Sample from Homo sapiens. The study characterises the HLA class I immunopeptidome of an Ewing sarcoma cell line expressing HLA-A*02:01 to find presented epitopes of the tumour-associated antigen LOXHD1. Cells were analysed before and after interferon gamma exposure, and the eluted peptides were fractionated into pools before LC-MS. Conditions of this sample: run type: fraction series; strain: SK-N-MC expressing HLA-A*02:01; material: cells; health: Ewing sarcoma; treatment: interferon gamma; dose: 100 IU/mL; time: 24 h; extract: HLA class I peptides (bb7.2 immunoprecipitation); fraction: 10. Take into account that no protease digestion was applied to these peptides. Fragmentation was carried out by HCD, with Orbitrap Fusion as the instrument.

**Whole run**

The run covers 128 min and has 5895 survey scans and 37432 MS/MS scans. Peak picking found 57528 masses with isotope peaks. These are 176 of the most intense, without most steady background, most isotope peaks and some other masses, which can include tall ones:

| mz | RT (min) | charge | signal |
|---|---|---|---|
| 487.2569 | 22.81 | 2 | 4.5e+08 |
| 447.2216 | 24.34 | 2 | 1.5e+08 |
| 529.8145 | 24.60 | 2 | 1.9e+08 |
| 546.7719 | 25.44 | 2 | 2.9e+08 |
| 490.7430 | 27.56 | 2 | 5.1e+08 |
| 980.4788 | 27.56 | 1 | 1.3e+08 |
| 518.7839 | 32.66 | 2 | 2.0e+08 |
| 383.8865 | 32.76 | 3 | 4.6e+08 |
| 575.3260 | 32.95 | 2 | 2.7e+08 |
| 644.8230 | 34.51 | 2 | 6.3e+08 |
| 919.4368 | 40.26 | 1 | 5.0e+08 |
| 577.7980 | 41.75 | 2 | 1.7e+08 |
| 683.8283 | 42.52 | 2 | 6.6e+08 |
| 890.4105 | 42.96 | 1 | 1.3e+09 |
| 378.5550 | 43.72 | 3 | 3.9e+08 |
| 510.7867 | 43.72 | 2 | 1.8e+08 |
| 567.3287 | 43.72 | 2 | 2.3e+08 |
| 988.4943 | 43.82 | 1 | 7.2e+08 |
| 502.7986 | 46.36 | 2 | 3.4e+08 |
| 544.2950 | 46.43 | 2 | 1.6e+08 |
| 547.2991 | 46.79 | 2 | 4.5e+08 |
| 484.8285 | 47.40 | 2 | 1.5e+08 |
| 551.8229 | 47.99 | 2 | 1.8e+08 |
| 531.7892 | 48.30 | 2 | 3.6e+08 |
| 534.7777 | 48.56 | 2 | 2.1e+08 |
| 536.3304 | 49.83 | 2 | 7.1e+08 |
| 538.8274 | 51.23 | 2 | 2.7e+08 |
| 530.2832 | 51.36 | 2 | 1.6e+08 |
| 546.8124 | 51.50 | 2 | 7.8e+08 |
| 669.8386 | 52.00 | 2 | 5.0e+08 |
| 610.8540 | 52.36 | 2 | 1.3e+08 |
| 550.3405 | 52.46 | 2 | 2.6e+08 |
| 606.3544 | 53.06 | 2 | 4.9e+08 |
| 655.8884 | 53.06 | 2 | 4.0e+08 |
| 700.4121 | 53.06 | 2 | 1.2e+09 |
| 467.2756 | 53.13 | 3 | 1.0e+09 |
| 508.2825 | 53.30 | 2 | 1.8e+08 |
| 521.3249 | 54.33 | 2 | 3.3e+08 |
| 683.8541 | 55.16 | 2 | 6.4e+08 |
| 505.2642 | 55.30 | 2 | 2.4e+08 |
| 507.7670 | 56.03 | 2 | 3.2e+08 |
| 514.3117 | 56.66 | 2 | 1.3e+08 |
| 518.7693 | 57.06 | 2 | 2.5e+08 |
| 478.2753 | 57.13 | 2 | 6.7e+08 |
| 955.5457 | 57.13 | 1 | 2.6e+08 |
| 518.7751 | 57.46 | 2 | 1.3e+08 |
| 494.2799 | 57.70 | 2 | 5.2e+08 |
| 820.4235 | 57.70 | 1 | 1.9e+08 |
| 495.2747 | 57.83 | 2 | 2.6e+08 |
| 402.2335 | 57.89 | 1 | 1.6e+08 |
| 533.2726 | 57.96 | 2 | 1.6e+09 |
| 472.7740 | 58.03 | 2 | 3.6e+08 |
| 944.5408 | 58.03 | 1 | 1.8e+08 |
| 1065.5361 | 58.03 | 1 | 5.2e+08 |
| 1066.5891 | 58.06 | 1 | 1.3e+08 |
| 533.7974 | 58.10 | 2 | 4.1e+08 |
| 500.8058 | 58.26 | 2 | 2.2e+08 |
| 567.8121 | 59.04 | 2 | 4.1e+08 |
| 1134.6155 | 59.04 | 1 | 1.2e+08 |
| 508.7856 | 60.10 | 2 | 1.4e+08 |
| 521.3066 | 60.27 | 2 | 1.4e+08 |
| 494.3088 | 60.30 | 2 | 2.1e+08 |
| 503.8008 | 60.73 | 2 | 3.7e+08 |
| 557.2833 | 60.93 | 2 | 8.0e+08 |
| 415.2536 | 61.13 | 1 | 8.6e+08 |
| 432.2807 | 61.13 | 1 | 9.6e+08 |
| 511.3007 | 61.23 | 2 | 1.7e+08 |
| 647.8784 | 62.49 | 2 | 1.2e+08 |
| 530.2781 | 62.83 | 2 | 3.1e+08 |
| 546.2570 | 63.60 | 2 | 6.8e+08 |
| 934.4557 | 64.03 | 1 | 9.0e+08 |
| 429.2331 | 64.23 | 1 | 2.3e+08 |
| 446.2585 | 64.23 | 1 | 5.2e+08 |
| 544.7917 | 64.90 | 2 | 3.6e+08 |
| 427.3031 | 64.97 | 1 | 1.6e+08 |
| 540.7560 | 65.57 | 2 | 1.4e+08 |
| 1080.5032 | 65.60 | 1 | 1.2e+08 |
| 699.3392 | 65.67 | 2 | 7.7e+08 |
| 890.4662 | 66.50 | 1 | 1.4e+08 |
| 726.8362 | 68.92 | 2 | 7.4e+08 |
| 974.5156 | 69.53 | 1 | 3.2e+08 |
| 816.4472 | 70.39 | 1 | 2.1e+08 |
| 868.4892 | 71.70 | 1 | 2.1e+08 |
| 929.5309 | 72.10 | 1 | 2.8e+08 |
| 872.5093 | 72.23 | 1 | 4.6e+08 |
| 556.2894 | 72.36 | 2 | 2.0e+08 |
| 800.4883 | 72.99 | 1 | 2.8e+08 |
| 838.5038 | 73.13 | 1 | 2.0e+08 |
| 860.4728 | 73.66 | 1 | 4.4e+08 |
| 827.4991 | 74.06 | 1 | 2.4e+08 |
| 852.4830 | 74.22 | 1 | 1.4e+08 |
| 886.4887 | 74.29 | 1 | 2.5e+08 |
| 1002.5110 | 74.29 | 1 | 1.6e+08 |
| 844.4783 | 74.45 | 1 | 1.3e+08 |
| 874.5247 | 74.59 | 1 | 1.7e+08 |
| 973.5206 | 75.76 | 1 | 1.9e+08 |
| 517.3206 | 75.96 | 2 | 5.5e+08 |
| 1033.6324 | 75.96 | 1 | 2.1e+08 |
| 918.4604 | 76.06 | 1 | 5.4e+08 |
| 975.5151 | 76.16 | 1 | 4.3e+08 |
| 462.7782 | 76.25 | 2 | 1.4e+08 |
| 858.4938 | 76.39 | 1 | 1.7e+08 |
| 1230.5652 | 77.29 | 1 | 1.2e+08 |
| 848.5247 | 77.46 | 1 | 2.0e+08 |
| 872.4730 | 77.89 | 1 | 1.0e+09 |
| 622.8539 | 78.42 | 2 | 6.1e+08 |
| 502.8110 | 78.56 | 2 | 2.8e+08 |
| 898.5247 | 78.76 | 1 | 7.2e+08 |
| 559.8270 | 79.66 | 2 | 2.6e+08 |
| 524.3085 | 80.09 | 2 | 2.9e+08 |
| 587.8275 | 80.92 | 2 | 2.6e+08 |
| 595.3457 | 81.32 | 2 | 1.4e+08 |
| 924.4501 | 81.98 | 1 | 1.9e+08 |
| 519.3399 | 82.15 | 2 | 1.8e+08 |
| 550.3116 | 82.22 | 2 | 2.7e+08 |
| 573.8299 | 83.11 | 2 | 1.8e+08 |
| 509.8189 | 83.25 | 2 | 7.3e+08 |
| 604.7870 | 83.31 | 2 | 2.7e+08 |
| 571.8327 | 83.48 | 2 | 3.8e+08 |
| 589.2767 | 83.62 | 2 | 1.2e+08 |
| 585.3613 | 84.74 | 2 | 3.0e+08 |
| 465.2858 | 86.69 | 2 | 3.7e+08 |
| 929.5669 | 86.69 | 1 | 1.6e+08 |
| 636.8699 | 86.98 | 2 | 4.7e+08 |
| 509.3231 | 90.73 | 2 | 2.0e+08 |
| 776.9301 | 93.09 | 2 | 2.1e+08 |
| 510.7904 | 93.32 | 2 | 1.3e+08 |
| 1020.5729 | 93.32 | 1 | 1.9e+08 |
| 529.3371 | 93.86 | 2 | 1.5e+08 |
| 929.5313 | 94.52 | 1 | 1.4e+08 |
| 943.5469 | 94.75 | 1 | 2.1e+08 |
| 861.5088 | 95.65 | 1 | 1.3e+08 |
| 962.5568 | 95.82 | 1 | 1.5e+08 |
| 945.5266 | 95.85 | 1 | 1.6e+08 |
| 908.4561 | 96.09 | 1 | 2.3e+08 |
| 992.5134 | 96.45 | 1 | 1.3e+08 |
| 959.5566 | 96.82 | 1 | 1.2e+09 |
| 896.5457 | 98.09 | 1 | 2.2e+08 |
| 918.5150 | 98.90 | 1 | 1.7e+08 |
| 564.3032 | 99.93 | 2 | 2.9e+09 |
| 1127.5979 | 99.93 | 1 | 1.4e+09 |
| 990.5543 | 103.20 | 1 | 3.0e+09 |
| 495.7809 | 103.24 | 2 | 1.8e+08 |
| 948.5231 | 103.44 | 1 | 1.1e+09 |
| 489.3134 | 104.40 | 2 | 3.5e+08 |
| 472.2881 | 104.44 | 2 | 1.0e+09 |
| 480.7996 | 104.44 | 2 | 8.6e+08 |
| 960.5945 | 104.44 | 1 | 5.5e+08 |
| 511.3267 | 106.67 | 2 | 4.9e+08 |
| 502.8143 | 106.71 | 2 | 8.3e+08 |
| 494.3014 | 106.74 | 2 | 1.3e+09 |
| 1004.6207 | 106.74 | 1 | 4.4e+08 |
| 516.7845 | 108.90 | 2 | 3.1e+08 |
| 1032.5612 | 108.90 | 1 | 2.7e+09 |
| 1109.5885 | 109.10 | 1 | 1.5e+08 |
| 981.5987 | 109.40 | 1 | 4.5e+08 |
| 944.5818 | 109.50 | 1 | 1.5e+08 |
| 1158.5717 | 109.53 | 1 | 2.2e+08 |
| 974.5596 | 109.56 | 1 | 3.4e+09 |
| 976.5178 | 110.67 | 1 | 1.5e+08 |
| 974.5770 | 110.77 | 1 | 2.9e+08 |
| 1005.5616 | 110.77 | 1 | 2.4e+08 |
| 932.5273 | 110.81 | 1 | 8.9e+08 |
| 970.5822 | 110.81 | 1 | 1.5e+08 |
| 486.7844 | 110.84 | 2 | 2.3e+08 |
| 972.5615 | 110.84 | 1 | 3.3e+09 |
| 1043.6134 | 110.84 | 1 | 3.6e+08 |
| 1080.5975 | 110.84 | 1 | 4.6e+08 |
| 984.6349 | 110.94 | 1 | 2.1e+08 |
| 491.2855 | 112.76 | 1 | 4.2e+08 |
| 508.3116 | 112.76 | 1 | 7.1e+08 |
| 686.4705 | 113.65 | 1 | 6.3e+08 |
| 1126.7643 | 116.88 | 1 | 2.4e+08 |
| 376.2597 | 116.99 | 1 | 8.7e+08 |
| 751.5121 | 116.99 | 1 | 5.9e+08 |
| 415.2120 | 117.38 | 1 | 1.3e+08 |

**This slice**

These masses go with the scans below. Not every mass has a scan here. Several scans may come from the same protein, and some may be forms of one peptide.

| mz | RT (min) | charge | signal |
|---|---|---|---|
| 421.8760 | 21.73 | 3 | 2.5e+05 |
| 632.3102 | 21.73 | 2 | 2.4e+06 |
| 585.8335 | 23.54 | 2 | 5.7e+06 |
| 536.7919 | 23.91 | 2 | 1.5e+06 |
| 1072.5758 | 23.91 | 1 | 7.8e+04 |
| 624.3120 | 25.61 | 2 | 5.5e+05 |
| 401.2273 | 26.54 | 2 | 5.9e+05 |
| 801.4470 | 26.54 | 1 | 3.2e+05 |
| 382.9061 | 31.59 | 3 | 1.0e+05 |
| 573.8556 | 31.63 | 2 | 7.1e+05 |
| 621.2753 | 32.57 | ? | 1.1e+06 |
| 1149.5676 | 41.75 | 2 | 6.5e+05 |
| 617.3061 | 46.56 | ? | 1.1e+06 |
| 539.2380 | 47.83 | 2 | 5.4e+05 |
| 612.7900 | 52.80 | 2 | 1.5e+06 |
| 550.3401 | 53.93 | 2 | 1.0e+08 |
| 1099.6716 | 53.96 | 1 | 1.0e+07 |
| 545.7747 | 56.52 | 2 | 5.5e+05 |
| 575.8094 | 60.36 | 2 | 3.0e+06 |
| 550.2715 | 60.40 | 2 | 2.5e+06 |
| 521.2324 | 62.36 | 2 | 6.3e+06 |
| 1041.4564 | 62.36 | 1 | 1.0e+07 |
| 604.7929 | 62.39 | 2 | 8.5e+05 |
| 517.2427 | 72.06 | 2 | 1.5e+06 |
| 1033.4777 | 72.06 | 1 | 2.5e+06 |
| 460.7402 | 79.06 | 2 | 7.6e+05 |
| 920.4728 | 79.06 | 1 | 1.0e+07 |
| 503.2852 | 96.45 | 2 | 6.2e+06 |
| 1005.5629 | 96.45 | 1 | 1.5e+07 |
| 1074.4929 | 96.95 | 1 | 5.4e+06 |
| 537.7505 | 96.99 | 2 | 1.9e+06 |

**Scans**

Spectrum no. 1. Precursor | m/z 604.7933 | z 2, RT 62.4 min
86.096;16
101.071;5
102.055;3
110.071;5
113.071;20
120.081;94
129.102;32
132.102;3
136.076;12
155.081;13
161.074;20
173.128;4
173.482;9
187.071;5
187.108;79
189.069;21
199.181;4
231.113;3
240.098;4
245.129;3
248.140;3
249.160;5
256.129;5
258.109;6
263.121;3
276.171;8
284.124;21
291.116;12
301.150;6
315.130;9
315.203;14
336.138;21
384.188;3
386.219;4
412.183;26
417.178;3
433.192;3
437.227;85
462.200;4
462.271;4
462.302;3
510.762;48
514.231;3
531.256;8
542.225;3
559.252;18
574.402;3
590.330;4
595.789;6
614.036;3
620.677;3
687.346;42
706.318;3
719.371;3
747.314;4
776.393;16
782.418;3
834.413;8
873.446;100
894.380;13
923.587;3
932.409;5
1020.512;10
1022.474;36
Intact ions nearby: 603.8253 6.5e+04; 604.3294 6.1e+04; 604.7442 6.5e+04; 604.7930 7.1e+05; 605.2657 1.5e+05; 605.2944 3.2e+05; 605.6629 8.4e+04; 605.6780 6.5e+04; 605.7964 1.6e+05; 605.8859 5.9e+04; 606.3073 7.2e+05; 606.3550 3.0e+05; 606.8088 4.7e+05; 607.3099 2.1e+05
Marked peaks: 187.108 y2 +PA | 315.203 y3 +K | 462.271 y4 +F | 590.330 y5 +Q | 719.371 y6 +E | 776.393 y7 +G | 873.446 y8 +P | 437.227 y8^2 | 1020.512 y9 +F | 510.762 y9^2 | 189.069 b2 +GM | 336.138 b3 +F | 433.192 b4 +P | 747.314 b7 +GEQ | 894.380 b8 +F | 1022.474 b9 +K | 161.074 a2 | 595.789 precursor-18^2 | 155.081 int(PG) | 187.071 int(GE) | 240.098 int(EQ-18) | 245.129 int(FP) | 258.109 int(EQ) | 276.171 int(FK) | 284.124 int(PGE) | 315.130 int(GEQ) | 412.183 int(PGEQ) | 462.200 int(GEQF) | 559.252 int(PGEQF) | 687.346 int(PGEQFK) | 101.071 imm. Q | 102.055 imm. E | 120.081 imm. F
Leading candidate: GMFPGEQFKPA, confident, 99%
From: 1-acyl-sn-glycerol-3-phosphate acyltransferase gamma (AGPAT3, Q9NRZ7)

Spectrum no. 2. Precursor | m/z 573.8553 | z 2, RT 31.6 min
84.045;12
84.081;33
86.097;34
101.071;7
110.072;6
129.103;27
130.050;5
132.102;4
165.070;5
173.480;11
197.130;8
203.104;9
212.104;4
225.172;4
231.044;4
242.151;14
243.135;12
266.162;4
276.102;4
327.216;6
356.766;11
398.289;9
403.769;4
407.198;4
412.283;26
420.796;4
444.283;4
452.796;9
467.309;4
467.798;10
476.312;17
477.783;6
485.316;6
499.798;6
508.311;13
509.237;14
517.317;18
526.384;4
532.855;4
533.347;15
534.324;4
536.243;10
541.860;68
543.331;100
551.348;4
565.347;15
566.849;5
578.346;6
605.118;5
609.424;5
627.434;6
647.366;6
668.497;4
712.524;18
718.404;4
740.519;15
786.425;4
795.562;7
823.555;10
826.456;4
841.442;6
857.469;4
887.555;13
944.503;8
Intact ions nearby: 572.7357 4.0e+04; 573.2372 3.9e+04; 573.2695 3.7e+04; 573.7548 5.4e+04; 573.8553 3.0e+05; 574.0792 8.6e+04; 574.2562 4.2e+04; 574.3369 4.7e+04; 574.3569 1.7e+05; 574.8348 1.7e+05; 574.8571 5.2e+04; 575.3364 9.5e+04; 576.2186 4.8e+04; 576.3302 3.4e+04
Marked peaks: 132.102 y1 +L | 407.198 y3 +M(ox)Q | 398.289 b3 +KIR | 526.384 b4 +K | 627.434 b5 +T | 740.519 b6 +I | 887.555 b7 +M(ox) | 444.283 b7^2 | 508.311 b8^2 +Q | 242.151 y2-18 | 243.135 y2-17 | 609.424 b5-18 | 823.555 b7-64 | 499.798 b8-17^2 | 712.524 a6 | 541.860 precursor-64^2 | 565.347 precursor-17^2 | 84.045 imm. Q-17 | 84.081 imm. K-17 | 86.097 imm. L/I | 101.071 imm. Q
Leading candidate: KIRKTIM(ox)QL, confident, 99%
From: DNA-directed RNA polymerases I, II, and III subunit RPABC1 (POLR2E, P19388)

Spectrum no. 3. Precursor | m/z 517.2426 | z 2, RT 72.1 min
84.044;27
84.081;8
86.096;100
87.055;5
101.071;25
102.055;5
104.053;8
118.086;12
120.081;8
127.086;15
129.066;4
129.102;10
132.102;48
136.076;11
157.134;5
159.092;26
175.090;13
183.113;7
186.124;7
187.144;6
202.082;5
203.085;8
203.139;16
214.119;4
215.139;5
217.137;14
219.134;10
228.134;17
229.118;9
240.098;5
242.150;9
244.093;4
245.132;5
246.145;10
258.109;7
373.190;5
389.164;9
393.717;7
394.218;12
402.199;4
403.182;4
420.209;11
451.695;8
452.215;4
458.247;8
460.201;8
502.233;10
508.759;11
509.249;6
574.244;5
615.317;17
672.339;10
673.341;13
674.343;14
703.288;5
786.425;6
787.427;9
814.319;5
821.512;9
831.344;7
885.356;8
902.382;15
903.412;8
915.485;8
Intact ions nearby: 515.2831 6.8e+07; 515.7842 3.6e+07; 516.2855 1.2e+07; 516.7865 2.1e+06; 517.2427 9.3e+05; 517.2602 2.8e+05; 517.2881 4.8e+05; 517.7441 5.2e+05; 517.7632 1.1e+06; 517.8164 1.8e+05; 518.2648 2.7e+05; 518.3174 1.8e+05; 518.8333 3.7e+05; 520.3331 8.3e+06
Marked peaks: 132.102 y1 +L | 203.139 y2 +A | 203.085 b2 +AM | 389.164 b3 +W | 460.201 b4 +A | 574.244 b5 +N | 703.288 b6 +E | 831.344 b7 +Q | 902.382 b8 +A | 814.319 b7-17 | 885.356 b8-17 | 175.090 a2 | 84.044 imm. E-18 | 86.096 imm. L/I | 87.055 imm. N | 101.071 imm. Q | 102.055 imm. E | 104.053 imm. M | 159.092 imm. W
Leading candidate: AMWANEQAL, confident, 99%
From: Cytochrome b-245 light chain (CYBA, P13498)
Probably mixed in: MLQEISNSL, 2+, precursor 517.76. Ions: 219.134 y2 | 245.132 b2 | 373.190 b3 | 420.209 y4 | 502.233 b4 | 615.317 b5

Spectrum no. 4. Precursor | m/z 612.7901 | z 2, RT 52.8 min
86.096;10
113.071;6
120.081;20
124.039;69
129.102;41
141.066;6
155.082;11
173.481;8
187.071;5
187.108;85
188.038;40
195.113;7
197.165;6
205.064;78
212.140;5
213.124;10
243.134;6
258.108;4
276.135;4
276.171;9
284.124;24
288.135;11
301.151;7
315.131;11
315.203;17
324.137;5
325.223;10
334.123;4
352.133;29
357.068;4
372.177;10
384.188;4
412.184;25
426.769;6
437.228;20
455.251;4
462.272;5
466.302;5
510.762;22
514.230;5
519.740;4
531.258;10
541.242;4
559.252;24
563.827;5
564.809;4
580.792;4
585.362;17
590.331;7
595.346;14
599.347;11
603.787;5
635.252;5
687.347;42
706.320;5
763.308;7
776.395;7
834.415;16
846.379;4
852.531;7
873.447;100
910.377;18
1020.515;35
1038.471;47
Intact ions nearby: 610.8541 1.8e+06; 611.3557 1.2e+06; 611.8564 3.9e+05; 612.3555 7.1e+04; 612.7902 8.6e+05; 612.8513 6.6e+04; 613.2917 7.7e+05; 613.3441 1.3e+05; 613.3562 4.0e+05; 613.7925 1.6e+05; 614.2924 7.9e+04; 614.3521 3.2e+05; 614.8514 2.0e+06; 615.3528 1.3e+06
Compared with scan 1, this peptide measures about 15.99 Da heavier. The peaks in common include that scan's y3, y4, y5, y7, y8, y8^2, y9 and y9^2. Shifted by that mass: scan 1's b2 to 205.064, b3 to 352.133, b7 to 763.308, b8 to 910.377, b9 to 1038.471.
Marked peaks: 187.108 y2 +PA | 315.203 y3 +K | 462.272 y4 +F | 590.331 y5 +Q | 776.395 y7 +GE | 873.447 y8 +P | 437.228 y8^2 | 1020.515 y9 +F | 510.762 y9^2 | 205.064 b2 +GM(ox) | 352.133 b3 +F | 635.252 b6 +PGE | 763.308 b7 +Q | 910.377 b8 +F | 1038.471 b9 +K | 519.740 b9^2 | 141.066 b2-64 | 288.135 b3-64 | 334.123 b3-18 | 846.379 b8-64 | 324.137 a3 | 580.792 precursor-64^2 | 603.787 precursor-18^2 | 155.082 int(PG) | 187.071 int(GE) | 258.108 int(EQ) | 276.135 int(QF) | 276.171 int(FK) | 284.124 int(PGE) | 315.131 int(GEQ) | 412.184 int(PGEQ) | 559.252 int(PGEQF) | 687.347 int(PGEQFK) | 120.081 imm. F
Leading candidate: GM(ox)FPGEQFKPA, confident, 99%
From: 1-acyl-sn-glycerol-3-phosphate acyltransferase gamma (AGPAT3, Q9NRZ7)

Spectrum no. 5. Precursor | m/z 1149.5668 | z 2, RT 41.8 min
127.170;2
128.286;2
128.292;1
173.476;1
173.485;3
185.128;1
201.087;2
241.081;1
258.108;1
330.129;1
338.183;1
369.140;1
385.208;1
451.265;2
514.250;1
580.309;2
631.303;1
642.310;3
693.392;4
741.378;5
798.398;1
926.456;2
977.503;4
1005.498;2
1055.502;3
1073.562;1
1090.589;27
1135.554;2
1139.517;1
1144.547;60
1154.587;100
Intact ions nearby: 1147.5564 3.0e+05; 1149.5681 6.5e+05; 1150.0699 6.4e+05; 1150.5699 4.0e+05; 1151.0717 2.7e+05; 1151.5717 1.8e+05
Marked peaks: none made
Leading candidate: none found

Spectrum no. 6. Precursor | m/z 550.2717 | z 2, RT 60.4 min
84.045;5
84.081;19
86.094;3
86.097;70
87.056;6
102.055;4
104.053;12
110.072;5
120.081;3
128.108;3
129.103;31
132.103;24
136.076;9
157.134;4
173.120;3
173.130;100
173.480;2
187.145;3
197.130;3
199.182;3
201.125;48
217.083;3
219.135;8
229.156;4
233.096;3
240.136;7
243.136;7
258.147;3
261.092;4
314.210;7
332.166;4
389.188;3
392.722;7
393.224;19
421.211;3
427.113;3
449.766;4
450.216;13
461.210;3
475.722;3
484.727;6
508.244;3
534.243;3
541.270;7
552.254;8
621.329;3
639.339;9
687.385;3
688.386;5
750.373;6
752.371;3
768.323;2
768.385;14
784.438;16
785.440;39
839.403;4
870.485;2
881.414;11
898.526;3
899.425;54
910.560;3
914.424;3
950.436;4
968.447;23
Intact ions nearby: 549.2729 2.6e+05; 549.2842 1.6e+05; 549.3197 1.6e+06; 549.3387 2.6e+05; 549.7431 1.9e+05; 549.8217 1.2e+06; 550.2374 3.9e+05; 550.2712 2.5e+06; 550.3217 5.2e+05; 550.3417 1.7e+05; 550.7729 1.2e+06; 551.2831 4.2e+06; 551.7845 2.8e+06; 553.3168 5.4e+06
Marked peaks: 132.103 y1 +L | 639.339 y5 | 768.385 y6 +E | 899.425 y7 +M | 450.216 y7^2 | 201.125 b2 +SL | 332.166 b3 +M | 461.210 b4 +E | 752.371 b6 +KY | 839.403 b7 +S | 968.447 b8 +E | 484.727 b8^2 | 243.136 y2-18 | 621.329 y5-18 | 750.373 y6-18 | 881.414 y7-18 | 950.436 b8-18 | 475.722 b8-18^2 | 173.130 a2 | 541.270 precursor-18^2 | 217.083 int(SE) | 233.096 int(ME-28) | 240.136 int(EK-18) | 258.147 int(EK) | 261.092 int(ME) | 389.188 int(MEK) | 421.211 int(EKY) | 508.244 int(EKYS) | 552.254 int(MEKY) | 84.045 imm. E-18 | 84.081 imm. K-17 | 86.097 imm. L/I | 102.055 imm. E | 104.053 imm. M | 136.076 imm. Y
Leading candidate: SLMEKYSEL, confident, 99%
From: Probable ATP-dependent RNA helicase DDX60 (DDX60, Q8IY21)

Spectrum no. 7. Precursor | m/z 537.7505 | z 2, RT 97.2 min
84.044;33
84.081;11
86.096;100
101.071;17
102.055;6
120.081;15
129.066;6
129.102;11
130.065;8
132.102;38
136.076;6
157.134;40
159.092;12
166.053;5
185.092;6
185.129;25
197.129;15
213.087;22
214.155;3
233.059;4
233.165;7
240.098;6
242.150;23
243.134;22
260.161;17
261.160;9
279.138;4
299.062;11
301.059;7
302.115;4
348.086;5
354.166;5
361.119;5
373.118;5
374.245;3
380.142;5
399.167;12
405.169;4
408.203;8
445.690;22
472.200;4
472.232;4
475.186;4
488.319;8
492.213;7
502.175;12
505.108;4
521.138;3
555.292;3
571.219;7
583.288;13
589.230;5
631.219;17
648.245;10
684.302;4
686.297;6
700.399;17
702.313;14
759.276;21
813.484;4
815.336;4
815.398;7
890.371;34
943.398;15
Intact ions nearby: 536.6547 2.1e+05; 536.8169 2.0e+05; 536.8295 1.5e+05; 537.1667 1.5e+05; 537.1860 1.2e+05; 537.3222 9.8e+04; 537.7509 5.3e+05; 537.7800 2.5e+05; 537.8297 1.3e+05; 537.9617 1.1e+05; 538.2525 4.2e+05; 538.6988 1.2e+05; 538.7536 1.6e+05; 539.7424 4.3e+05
Marked peaks: 132.102 y1 +L | 260.161 y2 +Q | 492.213 y4 +CE | 890.371 y7 +PDW | 185.129 b2 +AL | 583.288 b5 +PDW | 686.297 b6 +C | 815.336 b7 +E | 943.398 b8 +Q | 242.150 y2-18 | 243.134 y2-17 | 475.186 y4-17 | 157.134 a2 | 555.292 a5 | 185.092 int(PD-28) | 213.087 int(PD) | 233.059 int(CE) | 302.115 int(DW) | 361.119 int(CEQ) | 399.167 int(PDW) | 502.175 int(PDWC) | 631.219 int(PDWCE) | 759.276 int(PDWCEQ) | 84.044 imm. E-18 | 86.096 imm. L/I | 101.071 imm. Q | 102.055 imm. E | 159.092 imm. W
Leading candidate: ALPDWCEQL, confident, 99%
From: E3 ubiquitin-protein ligase HECTD1 (HECTD1, Q9ULT8)

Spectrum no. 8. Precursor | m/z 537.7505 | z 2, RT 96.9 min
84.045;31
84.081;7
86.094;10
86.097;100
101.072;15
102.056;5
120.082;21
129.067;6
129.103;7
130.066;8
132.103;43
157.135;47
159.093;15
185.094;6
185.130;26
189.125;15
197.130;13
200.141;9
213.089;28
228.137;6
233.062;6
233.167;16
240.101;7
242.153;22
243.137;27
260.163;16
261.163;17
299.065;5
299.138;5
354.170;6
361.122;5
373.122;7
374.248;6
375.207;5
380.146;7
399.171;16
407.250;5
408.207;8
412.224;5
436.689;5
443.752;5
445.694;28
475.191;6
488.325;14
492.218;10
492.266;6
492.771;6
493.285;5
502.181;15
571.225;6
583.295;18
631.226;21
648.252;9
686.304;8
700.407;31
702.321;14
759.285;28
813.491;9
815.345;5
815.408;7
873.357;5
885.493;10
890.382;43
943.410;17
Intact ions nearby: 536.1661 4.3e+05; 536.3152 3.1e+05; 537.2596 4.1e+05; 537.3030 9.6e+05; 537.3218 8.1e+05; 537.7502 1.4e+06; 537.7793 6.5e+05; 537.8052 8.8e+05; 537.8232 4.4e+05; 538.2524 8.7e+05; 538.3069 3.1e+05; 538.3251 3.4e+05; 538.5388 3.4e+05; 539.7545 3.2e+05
The same precursor as scan 7 and at about the same time. Shared peaks include that scan's b5, b6, b7, b8, y1, y2, y4 and y7.
Marked peaks: 132.103 y1 +L | 260.163 y2 +Q | 492.218 y4 +CE | 890.382 y7 +PDW | 185.130 b2 +AL | 583.295 b5 +PDW | 686.304 b6 +C | 815.345 b7 +E | 943.410 b8 +Q | 242.153 y2-18 | 243.137 y2-17 | 475.191 y4-17 | 873.357 y7-17 | 157.135 a2 | 185.094 int(PD-28) | 213.089 int(PD) | 233.062 int(CE) | 361.122 int(CEQ) | 399.171 int(PDW) | 502.181 int(PDWC) | 631.226 int(PDWCE) | 759.285 int(PDWCEQ) | 84.045 imm. E-18 | 86.097 imm. L/I | 101.072 imm. Q | 102.056 imm. E | 159.093 imm. W
Leading candidate: ALPDWCEQL, confident, 99%
From: E3 ubiquitin-protein ligase HECTD1 (HECTD1, Q9ULT8)

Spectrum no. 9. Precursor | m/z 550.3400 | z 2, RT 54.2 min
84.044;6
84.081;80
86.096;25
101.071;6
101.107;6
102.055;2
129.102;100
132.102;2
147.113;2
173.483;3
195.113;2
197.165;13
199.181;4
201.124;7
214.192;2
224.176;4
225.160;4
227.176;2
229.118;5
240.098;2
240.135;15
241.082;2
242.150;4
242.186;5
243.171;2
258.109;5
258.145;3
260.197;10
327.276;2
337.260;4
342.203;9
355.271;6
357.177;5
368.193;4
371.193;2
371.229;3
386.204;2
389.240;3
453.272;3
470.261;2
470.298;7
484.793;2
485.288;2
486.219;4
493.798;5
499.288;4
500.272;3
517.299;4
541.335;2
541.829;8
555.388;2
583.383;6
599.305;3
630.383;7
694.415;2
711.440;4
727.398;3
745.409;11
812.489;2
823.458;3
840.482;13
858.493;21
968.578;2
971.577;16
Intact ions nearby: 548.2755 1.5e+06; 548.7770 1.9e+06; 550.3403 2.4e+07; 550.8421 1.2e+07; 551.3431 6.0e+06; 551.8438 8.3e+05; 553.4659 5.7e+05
Marked peaks: 132.102 y1 +I | 260.197 y2 +K | 389.240 y3 +E | 517.299 y4 +Q | 630.383 y5 +I | 745.409 y6 +D | 858.493 y7 +I | 971.577 y8 +L | 242.186 b2 +KL | 355.271 b3 +I | 470.298 b4 +D | 583.383 b5 +I | 711.440 b6 +Q | 840.482 b7 +E | 968.578 b8 +K | 484.793 b8^2 | 243.171 y2-17 | 371.229 y3-18 | 499.288 y4-18 | 500.272 y4-17 | 727.398 y6-18 | 224.176 b2-18 | 225.160 b2-17 | 337.260 b3-18 | 453.272 b4-17 | 694.415 b6-17 | 823.458 b7-17 | 101.107 a1 | 214.192 a2 | 327.276 a3 | 555.388 a5 | 812.489 a7 | 541.335 precursor-18^2 | 541.829 precursor-17^2 | 342.203 int(LID) | 357.177 int(DIQ) | 368.193 int(QEK-18) | 371.193 int(IQE) | 386.204 int(QEK) | 470.261 int(IDIQ) | 486.219 int(DIQE) | 84.044 imm. E-18 | 84.081 imm. K-17 | 86.096 imm. L/I | 101.071 imm. Q | 102.055 imm. E
Leading candidate: KLIDIQEKI, confident, 99%
From: Pericentriolar material 1 protein (PCM1, Q15154)

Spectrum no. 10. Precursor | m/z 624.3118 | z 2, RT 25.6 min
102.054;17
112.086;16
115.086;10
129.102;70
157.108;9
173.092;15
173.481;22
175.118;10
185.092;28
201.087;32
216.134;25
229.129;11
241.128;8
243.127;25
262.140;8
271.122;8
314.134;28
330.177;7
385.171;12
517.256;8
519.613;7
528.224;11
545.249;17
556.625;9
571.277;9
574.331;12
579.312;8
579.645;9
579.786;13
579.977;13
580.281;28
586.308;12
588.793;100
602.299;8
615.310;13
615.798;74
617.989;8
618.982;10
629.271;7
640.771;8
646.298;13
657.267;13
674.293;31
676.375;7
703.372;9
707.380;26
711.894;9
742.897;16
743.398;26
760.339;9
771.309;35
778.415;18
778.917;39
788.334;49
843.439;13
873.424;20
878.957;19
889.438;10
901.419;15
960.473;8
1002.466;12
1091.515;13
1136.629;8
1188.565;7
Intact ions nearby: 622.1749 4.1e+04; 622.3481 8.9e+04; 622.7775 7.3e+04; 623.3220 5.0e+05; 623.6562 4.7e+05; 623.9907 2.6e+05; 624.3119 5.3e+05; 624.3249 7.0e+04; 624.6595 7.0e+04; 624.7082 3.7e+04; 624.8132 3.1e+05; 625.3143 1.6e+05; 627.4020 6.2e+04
Marked peaks: 574.331 y5 | 703.372 y6 +E | 960.473 y8 +QE | 1091.515 y9 +M | 545.249 b4 | 674.293 b5 +E | 788.334 b6 +N | 901.419 b7 +I | 1002.466 b8 +T | 579.786 b9^2 +R | 229.129 y2-17 | 330.177 y3-17 | 271.122 b2-17 | 528.224 b4-17 | 657.267 b5-17 | 771.309 b6-17 | 571.277 b9-17^2 | 517.256 a4 | 646.298 a5 | 760.339 a6 | 873.424 a7 | 615.310 precursor-18^2 | 615.798 precursor-17^2 | 102.054 imm. E | 112.086 imm. R-17
Leading candidate: RMQEENITRA, confident, 99%
From: DNA-directed RNA polymerases I, II, and III subunit RPABC1 (POLR2E, P19388)

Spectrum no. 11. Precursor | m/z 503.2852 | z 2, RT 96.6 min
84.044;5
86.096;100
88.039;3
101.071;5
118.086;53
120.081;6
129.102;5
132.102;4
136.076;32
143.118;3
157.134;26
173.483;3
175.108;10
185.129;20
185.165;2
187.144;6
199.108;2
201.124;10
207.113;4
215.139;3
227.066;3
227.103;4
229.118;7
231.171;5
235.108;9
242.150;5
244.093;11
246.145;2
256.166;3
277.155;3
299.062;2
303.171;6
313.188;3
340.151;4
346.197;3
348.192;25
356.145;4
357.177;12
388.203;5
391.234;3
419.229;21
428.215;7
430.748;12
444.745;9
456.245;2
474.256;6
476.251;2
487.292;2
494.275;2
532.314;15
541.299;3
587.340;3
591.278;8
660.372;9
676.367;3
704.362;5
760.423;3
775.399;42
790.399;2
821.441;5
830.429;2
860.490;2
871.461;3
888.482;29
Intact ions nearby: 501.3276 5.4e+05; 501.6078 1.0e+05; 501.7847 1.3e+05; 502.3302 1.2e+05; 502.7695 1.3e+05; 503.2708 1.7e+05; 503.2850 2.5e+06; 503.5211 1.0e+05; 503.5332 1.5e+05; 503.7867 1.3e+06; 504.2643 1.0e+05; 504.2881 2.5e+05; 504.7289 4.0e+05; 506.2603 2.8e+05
Marked peaks: 118.086 y1 +V | 231.171 y2 +I | 346.197 y3 +D | 474.256 y4 +Q | 587.340 y5 +L | 821.441 y7 +YA | 185.129 b2 +AL | 348.192 b3 +Y | 419.229 b4 +A | 532.314 b5 +L | 660.372 b6 +Q | 775.399 b7 +D | 888.482 b8 +I | 456.245 y4-18 | 871.461 b8-17 | 157.134 a2 | 391.234 a4 | 860.490 a8 | 494.275 precursor-18^2 | 201.124 int(DI-28) | 207.113 int(YA-28) | 229.118 int(DI) | 235.108 int(YA) | 242.150 int(LQ) | 244.093 int(QD) | 277.155 int(LY) | 313.188 int(ALQ) | 357.177 int(LQD) | 428.215 int(ALQD) | 476.251 int(YALQ) | 84.044 imm. Q-17 | 86.096 imm. L/I | 88.039 imm. D | 101.071 imm. Q | 136.076 imm. Y
Leading candidate: ALYALQDIV, confident, 99%
From: Pericentriolar material 1 protein (PCM1, Q15154)

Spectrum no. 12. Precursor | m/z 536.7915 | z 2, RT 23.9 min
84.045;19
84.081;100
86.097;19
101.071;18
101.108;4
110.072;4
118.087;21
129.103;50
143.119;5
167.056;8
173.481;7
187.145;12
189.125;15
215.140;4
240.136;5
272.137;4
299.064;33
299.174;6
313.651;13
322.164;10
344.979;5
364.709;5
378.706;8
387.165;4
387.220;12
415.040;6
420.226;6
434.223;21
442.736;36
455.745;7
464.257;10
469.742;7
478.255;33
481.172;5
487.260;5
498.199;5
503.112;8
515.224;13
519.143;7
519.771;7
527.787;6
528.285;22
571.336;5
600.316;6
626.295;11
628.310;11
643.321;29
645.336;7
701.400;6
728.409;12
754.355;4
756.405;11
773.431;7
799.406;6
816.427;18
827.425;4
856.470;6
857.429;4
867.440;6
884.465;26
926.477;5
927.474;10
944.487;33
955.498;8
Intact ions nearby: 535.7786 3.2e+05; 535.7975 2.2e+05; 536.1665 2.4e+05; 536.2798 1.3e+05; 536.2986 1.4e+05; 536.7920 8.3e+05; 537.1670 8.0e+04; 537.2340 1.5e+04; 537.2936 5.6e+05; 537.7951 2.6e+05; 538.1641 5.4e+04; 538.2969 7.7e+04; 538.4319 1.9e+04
Marked peaks: 118.087 y1 +V | 189.125 y2 +A | 701.400 y6 | 816.427 y7 +D | 944.487 y8 +Q | 643.321 b5 | 322.164 b5^2 | 756.405 b6 +I | 378.706 b6^2 | 884.465 b7 +Q | 442.736 b7^2 | 955.498 b8 +A | 478.255 b8^2 | 299.174 y3-18 | 799.406 y7-17 | 926.477 y8-18 | 240.136 b2-17 | 626.295 b5-17 | 313.651 b5-17^2 | 867.440 b7-17 | 434.223 b7-17^2 | 469.742 b8-17^2 | 101.108 a1 | 728.409 a6 | 856.470 a7 | 527.787 precursor-18^2 | 272.137 int(DR) | 387.165 int(DRD) | 515.224 int(QDRD) | 84.045 imm. Q-17 | 84.081 imm. K-17 | 86.097 imm. L/I | 101.071 imm. Q
Leading candidate: KQDRDIQAV, confident, 99%
From: Shiftless antiviral inhibitor of ribosomal frameshifting protein (SHFL, Q9NUL5)

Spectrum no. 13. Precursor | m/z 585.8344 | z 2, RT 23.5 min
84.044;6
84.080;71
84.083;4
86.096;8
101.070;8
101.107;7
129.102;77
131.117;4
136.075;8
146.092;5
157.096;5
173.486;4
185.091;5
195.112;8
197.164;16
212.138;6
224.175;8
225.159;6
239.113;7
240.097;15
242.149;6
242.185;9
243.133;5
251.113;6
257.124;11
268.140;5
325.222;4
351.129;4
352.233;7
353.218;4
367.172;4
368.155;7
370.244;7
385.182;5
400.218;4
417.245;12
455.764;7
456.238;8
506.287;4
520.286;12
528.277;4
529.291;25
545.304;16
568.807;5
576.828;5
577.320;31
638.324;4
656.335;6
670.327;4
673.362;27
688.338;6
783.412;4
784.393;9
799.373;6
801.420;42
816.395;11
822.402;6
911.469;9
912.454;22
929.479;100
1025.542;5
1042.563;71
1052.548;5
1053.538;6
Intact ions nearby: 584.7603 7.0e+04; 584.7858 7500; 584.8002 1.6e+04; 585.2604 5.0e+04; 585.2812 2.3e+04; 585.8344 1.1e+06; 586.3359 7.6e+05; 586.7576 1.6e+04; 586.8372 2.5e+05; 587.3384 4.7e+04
Marked peaks: 417.245 y3 +REL | 545.304 y4 +Q | 673.362 y5 +Q | 801.420 y6 +Q | 929.479 y7 +Q | 1042.563 y8 +L | 242.185 b2 +KL | 370.244 b3 +Q | 455.764 b7^2 | 520.286 b8^2 +E | 243.133 y2-18 | 400.218 y3-17 | 528.277 y4-17 | 656.335 y5-17 | 783.412 y6-18 | 784.393 y6-17 | 911.469 y7-18 | 912.454 y7-17 | 456.238 y7-18^2 | 1025.542 y8-17 | 224.175 b2-18 | 225.159 b2-17 | 352.233 b3-18 | 353.218 b3-17 | 101.107 a1 | 576.828 precursor-18^2 | 577.320 precursor-17^2 | 242.149 int(LQ) | 257.124 int(QQ) | 385.182 int(QQQ) | 84.044 imm. E-18 | 84.080 imm. K-17 | 86.096 imm. L/I | 101.070 imm. Q
Leading candidate: KLQQQQREL, confident, 99%
From: Pericentriolar material 1 protein (PCM1, Q15154)

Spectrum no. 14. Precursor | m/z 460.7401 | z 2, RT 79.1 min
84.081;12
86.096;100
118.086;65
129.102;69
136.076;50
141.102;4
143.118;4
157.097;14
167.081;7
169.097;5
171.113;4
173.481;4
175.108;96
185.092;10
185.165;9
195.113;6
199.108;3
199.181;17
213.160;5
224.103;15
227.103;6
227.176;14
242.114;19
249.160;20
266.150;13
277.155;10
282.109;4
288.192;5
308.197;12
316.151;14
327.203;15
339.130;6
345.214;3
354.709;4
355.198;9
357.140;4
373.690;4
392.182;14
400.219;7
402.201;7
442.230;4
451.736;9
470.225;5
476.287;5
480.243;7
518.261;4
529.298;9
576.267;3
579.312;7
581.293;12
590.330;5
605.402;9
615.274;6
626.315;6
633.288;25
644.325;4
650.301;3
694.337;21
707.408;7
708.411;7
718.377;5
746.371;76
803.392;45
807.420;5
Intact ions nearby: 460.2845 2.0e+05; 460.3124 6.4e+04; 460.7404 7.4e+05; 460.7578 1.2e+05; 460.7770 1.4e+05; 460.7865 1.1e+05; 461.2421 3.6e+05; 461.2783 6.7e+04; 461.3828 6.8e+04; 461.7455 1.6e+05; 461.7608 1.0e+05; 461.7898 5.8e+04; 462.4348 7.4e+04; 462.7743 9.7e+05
Marked peaks: 118.086 y1 +V | 175.108 y2 +G | 288.192 y3 +L | 345.214 y4 +G | 529.298 y6 +PS | 644.325 y7 +D | 277.155 b2 +YL | 392.182 b3 +D | 576.267 b5 +PS | 633.288 b6 +G | 746.371 b7 +L | 803.392 b8 +G | 157.097 y2-18 | 327.203 y4-18 | 626.315 y7-18 | 615.274 b6-18 | 249.160 a2 | 718.377 a7 | 451.736 precursor-18^2 | 143.118 int(GL-28) | 167.081 int(PS-18) | 171.113 int(GL) | 185.092 int(PS) | 224.103 int(PSG-18) | 242.114 int(PSG) | 355.198 int(PSGL) | 357.140 int(DPSG) | 86.096 imm. L/I | 136.076 imm. Y
Leading candidate: YLDPSGLGV, confident, 99%
From: Rab11 family-interacting protein 3 (RAB11FIP3, O75154)

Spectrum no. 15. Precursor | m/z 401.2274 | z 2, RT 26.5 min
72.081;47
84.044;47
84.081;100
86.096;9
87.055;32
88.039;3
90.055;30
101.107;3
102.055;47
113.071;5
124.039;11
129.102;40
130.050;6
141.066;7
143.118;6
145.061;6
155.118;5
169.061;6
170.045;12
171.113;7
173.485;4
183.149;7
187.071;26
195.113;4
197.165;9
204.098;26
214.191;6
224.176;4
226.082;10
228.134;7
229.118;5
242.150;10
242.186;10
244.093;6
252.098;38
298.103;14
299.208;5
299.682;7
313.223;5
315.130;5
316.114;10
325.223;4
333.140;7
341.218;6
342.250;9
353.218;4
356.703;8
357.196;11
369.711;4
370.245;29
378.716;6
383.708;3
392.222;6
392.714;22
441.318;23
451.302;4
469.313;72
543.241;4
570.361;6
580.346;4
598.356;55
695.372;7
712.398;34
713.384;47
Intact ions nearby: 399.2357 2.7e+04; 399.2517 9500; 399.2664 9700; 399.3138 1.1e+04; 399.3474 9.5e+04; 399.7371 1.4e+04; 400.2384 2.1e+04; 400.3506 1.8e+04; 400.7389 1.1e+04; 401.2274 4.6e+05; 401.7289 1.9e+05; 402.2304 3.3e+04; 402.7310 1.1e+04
Marked peaks: 90.055 y1 +A | 204.098 y2 +N | 333.140 y3 +E | 242.186 b2 +KL | 299.208 b3 +G | 370.245 b4 +A | 469.313 b5 +V | 598.356 b6 +E | 299.682 b6^2 | 712.398 b7 +N | 356.703 b7^2 | 187.071 y2-17 | 315.130 y3-18 | 316.114 y3-17 | 543.241 y6-17 | 224.176 b2-18 | 353.218 b4-17 | 451.302 b5-18 | 580.346 b6-18 | 695.372 b7-17 | 101.107 a1 | 214.191 a2 | 342.250 a4 | 441.318 a5 | 570.361 a6 | 392.222 precursor-18^2 | 392.714 precursor-17^2 | 143.118 int(LG-28) | 171.113 int(LG) | 226.082 int(EN-18) | 228.134 int(GAV) | 229.118 int(VE) | 242.150 int(LGA) | 244.093 int(EN) | 341.218 int(LGAV) | 72.081 imm. V | 84.044 imm. E-18 | 84.081 imm. K-17 | 86.096 imm. L/I | 87.055 imm. N | 102.055 imm. E
Leading candidate: KLGAVENA, confident, 99%
From: Probable ATP-dependent RNA helicase DDX60 (DDX60, Q8IY21)

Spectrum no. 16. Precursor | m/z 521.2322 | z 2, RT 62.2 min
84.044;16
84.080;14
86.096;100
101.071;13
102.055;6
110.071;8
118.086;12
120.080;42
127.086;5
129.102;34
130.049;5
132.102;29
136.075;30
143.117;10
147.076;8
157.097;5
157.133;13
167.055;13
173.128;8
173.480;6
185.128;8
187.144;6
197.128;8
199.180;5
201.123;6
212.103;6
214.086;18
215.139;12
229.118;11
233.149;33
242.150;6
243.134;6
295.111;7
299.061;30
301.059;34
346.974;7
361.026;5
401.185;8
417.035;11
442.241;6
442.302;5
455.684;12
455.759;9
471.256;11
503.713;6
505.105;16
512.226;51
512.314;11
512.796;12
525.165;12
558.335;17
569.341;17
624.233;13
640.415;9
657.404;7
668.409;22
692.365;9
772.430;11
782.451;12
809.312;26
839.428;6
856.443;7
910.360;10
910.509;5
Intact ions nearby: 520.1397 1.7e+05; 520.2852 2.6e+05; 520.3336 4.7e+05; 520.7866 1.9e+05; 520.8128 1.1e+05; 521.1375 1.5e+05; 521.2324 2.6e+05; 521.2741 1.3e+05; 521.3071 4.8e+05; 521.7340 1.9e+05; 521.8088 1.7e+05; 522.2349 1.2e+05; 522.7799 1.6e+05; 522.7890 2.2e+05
Marked peaks: 132.102 y1 +L | 233.149 y2 +T | 295.111 b2 +FM(ox) | 525.165 b4 +DD | 624.233 b5 +V | 809.312 b7 +GQ | 910.360 b8 +T | 215.139 y2-18 | 512.226 precursor-18^2 | 84.044 imm. Q-17 | 86.096 imm. L/I | 101.071 imm. Q | 120.080 imm. F
Leading candidate: FM(ox)DDVGQTL, confident, 99%
From: E3 ubiquitin-protein ligase HECTD1 (HECTD1, Q9ULT8)

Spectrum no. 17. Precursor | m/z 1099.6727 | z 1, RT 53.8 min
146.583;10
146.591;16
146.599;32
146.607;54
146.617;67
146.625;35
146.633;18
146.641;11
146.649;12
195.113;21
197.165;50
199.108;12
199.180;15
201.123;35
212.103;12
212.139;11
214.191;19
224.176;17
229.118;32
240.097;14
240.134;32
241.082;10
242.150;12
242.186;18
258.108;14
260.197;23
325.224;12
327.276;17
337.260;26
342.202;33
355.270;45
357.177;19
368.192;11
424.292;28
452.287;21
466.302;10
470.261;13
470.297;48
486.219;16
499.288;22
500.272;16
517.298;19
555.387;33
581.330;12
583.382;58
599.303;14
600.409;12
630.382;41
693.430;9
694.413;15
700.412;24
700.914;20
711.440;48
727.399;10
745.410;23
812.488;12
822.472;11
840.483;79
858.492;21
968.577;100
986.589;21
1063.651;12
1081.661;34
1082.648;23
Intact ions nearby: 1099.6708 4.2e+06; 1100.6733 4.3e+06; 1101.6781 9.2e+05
Same neutral mass as scan 9, in a different charge state and at about the same time. Recurring here: that scan's b6, b7, b8, y2, y4, y5, y6 and y7.
Marked peaks: 260.197 y2 +KI | 517.298 y4 +QE | 630.382 y5 +I | 745.410 y6 +D | 858.492 y7 +I | 242.186 b2 +KL | 355.270 b3 +I | 470.297 b4 +D | 583.382 b5 +I | 711.440 b6 +Q | 840.483 b7 +E | 968.577 b8 +K | 499.288 y4-18 | 500.272 y4-17 | 727.399 y6-18 | 452.287 b4-18 | 693.430 b6-18 | 694.413 b6-17 | 822.472 b7-18 | 214.191 a2 | 327.276 a3 | 555.387 a5 | 812.488 a7 | 1081.661 precursor-18 | 1082.648 precursor-17 | 201.123 int(ID-28) | 229.118 int(ID) | 240.097 int(QE-18) | 242.150 int(IQ) | 258.108 int(QE) | 342.202 int(LID) | 357.177 int(DIQ) | 470.261 int(IDIQ) | 486.219 int(DIQE)
Leading candidate: KLIDIQEKI, confident, 99%
From: Pericentriolar material 1 protein (PCM1, Q15154)

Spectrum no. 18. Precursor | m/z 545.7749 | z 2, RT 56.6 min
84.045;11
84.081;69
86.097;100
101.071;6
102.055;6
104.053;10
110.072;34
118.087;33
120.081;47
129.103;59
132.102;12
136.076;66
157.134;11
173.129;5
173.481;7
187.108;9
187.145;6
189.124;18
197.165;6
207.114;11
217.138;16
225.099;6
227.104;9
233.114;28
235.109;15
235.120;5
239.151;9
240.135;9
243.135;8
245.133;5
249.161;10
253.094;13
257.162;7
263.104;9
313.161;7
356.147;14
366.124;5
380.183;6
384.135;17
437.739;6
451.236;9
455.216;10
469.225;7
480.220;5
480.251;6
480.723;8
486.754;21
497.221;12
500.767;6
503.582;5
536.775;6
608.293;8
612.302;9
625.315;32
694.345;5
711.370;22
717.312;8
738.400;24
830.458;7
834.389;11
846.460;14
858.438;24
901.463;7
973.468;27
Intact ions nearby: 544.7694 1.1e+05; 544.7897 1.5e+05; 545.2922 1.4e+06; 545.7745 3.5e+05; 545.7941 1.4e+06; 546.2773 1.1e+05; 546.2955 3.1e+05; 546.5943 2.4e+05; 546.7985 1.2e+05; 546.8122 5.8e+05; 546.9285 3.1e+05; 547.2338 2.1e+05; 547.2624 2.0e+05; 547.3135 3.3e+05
Marked peaks: 118.087 y1 +V | 233.114 y2 +D | 380.183 y3 +F | 608.293 y5 +EV | 834.389 y7 +PE | 257.162 b2 +KQ | 612.302 b5 +PEE | 711.370 b6 +V | 858.438 b7 +F | 973.468 b8 +D | 239.151 b2-18 | 240.135 b2-17 | 694.345 b6-17 | 536.775 precursor-18^2 | 356.147 int(PEE) | 455.216 int(PEEV) | 717.312 int(PEEVFD) | 84.045 imm. E-18 | 84.081 imm. K-17 | 101.071 imm. Q | 102.055 imm. E | 120.081 imm. F
Leading candidate: KQPEEVFDV, confident, 99%
From: Serine/threonine-protein kinase 3 (STK3, Q13188) (or a close relative)

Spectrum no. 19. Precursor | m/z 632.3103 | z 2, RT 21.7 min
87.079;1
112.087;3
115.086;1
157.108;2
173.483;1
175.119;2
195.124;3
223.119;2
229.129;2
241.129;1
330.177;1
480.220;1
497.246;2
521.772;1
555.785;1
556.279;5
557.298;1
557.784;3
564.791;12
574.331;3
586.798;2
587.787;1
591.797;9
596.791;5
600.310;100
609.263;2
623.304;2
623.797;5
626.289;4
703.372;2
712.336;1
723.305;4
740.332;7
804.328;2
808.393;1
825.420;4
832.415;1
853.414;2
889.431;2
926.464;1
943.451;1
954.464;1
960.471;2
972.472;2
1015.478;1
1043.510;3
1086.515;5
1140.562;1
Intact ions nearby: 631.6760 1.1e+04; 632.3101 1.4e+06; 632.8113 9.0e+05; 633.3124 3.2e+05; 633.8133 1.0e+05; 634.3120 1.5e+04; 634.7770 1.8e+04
Compared with scan 10, this peptide measures about 16.00 Da heavier. The peaks in common include that scan's y5, y6 and y8. Moved by the same mass, divided by the ion's charge: scan 10's b6 to 804.328, b9^2 to 587.787.
Marked peaks: 574.331 y5 | 703.372 y6 +E | 832.415 y7 +E | 960.471 y8 +Q | 804.328 b6 | 587.787 b9^2 +ITR | 229.129 y2-17 | 330.177 y3-17 | 557.298 y5-17 | 943.451 y8-17 | 1043.510 y9-64 | 497.246 b4-64 | 626.289 b5-64 | 740.332 b6-64 | 853.414 b7-64 | 954.464 b8-64 | 600.310 precursor-64^2 | 623.304 precursor-18^2 | 623.797 precursor-17^2 | 112.087 imm. R-17
Leading candidate: RM(ox)QEENITRA, fairly confident, 90%
From: DNA-directed RNA polymerases I, II, and III subunit RPABC1 (POLR2E, P19388)

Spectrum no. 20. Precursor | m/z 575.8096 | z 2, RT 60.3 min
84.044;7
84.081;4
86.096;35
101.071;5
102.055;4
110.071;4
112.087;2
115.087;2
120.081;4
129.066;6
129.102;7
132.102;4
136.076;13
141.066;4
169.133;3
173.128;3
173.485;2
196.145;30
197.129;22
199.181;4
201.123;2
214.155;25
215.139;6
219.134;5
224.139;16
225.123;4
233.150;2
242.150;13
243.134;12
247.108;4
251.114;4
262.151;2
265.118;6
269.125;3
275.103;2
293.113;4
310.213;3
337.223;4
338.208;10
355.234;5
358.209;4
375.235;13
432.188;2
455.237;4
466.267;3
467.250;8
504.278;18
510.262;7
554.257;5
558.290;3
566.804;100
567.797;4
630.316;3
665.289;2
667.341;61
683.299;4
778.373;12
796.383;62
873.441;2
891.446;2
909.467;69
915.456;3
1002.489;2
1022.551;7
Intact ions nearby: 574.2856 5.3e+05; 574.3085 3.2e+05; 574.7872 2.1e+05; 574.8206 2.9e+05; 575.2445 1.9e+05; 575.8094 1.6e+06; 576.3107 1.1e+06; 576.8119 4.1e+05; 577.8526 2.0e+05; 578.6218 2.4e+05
Marked peaks: 132.102 y1 +L | 219.134 y2 +S | 375.235 y3 +R | 504.278 y4 +E | 667.341 y5 +Y | 796.383 y6 +E | 909.467 y7 +L | 455.237 y7^2 | 1022.551 y8 +L | 242.150 b2 +QL | 355.234 b3 +L | 510.262 b8^2 | 201.123 y2-18 | 358.209 y3-17 | 778.373 y6-18 | 224.139 b2-18 | 225.123 b2-17 | 337.223 b3-18 | 338.208 b3-17 | 466.267 b4-18 | 467.250 b4-17 | 630.316 b5-17 | 915.456 b7-17 | 1002.489 b8-17 | 101.071 a1 | 214.155 a2 | 566.804 precursor-18^2 | 215.139 int(LE-28) | 243.134 int(LE) | 265.118 int(EY-28) | 275.103 int(EY-18) | 293.113 int(EY) | 84.044 imm. E-18 | 86.096 imm. L/I | 102.055 imm. E | 112.087 imm. R-17 | 136.076 imm. Y
Leading candidate: QLLEYERSL, confident, 99%
From: Dual specificity protein phosphatase 8 (DUSP8, Q13202)

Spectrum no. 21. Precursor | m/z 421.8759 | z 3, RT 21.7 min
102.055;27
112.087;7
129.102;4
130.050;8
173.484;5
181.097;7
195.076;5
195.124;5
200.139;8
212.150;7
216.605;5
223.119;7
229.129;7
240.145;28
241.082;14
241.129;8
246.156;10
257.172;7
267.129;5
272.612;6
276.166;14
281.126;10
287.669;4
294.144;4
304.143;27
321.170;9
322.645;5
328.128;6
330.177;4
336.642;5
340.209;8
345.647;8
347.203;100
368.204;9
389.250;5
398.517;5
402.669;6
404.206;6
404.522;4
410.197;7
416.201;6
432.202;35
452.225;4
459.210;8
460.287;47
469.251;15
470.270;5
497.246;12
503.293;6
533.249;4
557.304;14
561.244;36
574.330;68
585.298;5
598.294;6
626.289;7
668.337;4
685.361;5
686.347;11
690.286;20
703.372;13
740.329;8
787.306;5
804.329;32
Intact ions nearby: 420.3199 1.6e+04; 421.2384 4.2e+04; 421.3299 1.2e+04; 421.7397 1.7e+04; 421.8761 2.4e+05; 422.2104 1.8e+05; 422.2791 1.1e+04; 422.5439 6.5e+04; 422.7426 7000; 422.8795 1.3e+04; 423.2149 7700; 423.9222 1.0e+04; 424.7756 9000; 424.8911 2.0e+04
The same neutral mass as scan 19, in a different charge state and at about the same time. The peaks in common include that scan's b6, y5 and y6.
Marked peaks: 246.156 y2 +RA | 347.203 y3 +T | 460.287 y4 +I | 574.330 y5 +N | 287.669 y5^2 | 703.372 y6 +E | 304.143 b2 +RM(ox) | 432.202 b3 +Q | 216.605 b3^2 | 561.244 b4 +E | 281.126 b4^2 | 690.286 b5 +E | 345.647 b5^2 | 804.329 b6 +N | 402.669 b6^2 | 459.210 b7^2 +I | 229.129 y2-17 | 330.177 y3-17 | 557.304 y5-17 | 685.361 y6-18 | 686.347 y6-17 | 240.145 b2-64 | 368.204 b3-64 | 497.246 b4-64 | 272.612 b4-17^2 | 626.289 b5-64 | 336.642 b5-18^2 | 740.329 b6-64 | 787.306 b6-17 | 404.206 a3 | 533.249 a4 | 416.201 precursor-17^3 | 102.055 imm. E | 112.087 imm. R-17
Leading candidate: RM(ox)QEENITRA, confident, 99%
From: DNA-directed RNA polymerases I, II, and III subunit RPABC1 (POLR2E, P19388)

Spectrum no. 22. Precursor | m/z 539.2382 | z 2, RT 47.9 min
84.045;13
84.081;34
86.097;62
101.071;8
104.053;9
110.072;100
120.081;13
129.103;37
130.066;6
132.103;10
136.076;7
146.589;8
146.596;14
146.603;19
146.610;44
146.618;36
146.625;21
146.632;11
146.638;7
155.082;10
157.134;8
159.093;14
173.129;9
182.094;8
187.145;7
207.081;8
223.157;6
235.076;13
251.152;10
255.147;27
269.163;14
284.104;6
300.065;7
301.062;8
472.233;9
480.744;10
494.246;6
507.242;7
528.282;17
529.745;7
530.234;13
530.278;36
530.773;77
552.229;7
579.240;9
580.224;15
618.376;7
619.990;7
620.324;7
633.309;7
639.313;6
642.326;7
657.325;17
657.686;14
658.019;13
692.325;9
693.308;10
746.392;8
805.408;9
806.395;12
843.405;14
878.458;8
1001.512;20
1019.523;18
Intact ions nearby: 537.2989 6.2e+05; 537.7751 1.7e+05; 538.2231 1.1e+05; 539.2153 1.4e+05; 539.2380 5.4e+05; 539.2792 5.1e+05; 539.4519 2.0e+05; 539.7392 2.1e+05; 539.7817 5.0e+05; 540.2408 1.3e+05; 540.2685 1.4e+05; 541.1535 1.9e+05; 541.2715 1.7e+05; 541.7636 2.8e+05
Marked peaks: 132.103 y1 +L | 269.163 y2 +H | 528.282 y5 +GTT | 657.325 y6 +E | 843.405 y7 +W | 235.076 b2 +M(ox)S | 251.152 y2-18 | 639.313 y6-18 | 207.081 a2 | 507.242 precursor-64^2 | 530.234 precursor-18^2 | 84.045 imm. E-18 | 86.097 imm. L/I | 104.053 imm. M | 110.072 imm. H | 159.093 imm. W
Leading candidate: M(ox)SWEGTTHL, confident, 99%
From: Meiosis regulator and mRNA stability factor 1 (MARF1, Q9Y4F3)

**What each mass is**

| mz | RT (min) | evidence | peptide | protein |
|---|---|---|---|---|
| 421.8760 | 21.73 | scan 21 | RM(ox)QEENITRA | POLR2E |
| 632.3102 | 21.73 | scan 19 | RM(ox)QEENITRA | POLR2E |
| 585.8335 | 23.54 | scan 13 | KLQQQQREL | PCM1 |
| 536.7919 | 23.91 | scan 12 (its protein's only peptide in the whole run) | KQDRDIQAV | SHFL (rests on one peptide) |
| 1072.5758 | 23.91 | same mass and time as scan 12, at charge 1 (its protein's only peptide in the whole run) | KQDRDIQAV | SHFL (rests on one peptide) |
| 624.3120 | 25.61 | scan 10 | RMQEENITRA | POLR2E |
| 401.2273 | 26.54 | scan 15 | KLGAVENA | DDX60 |
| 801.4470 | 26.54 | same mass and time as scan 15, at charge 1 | KLGAVENA | DDX60 |
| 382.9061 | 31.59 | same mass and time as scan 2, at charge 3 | KIRKTIM(ox)QL | POLR2E |
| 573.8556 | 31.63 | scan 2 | KIRKTIM(ox)QL | POLR2E |
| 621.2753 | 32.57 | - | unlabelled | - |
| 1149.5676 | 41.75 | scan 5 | unlabelled | - |
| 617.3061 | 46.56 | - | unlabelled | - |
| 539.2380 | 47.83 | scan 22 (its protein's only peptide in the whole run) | M(ox)SWEGTTHL | MARF1 (rests on one peptide) |
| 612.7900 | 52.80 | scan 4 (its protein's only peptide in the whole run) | GM(ox)FPGEQFKPA | AGPAT3 (rests on one peptide) |
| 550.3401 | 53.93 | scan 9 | KLIDIQEKI | PCM1 |
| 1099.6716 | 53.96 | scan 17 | KLIDIQEKI | PCM1 |
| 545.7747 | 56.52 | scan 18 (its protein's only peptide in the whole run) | KQPEEVFDV | STK3 (or a close relative) (rests on one peptide) |
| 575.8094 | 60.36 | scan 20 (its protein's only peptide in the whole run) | QLLEYERSL | DUSP8 (rests on one peptide) |
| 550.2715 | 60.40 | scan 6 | SLMEKYSEL | DDX60 |
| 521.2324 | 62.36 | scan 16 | FM(ox)DDVGQTL | HECTD1 |
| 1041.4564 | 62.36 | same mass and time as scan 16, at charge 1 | FM(ox)DDVGQTL | HECTD1 |
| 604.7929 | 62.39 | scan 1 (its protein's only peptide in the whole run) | GMFPGEQFKPA | AGPAT3 (rests on one peptide) |
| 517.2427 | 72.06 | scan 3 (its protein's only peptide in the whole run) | AMWANEQAL | CYBA (rests on one peptide) |
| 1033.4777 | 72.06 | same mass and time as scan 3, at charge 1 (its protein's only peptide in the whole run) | AMWANEQAL | CYBA (rests on one peptide) |
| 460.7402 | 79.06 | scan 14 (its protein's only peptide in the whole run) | YLDPSGLGV | RAB11FIP3 (rests on one peptide) |
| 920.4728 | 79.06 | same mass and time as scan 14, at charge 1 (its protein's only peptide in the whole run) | YLDPSGLGV | RAB11FIP3 (rests on one peptide) |
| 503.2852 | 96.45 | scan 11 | ALYALQDIV | PCM1 |
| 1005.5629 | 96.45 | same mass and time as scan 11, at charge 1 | ALYALQDIV | PCM1 |
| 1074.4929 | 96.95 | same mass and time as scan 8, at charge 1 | ALPDWCEQL | HECTD1 |
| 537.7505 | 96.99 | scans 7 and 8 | ALPDWCEQL | HECTD1 |

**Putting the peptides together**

- Scans 2, 10, 19 and 21: 2 peptides of DNA-directed RNA polymerases I, II, and III subunit RPABC1 (POLR2E, P19388). These scans cover residues 12-20 and 93-102 of its 210 residues.
- Scans 6 and 15: 2 peptides of Probable ATP-dependent RNA helicase DDX60 (DDX60, Q8IY21). These scans cover residues 678-686 and 1135-1142 of its 1712 residues.
- Scans 7, 8 and 16: 2 peptides of E3 ubiquitin-protein ligase HECTD1 (HECTD1, Q9ULT8). These scans cover residues 391-399 and 2059-2067 of its 2610 residues.
- Scans 9, 11, 13 and 17: 3 peptides of Pericentriolar material 1 protein (PCM1, Q15154). These scans cover residues 738-746, 755-763 and 1422-1430 of its 2024 residues.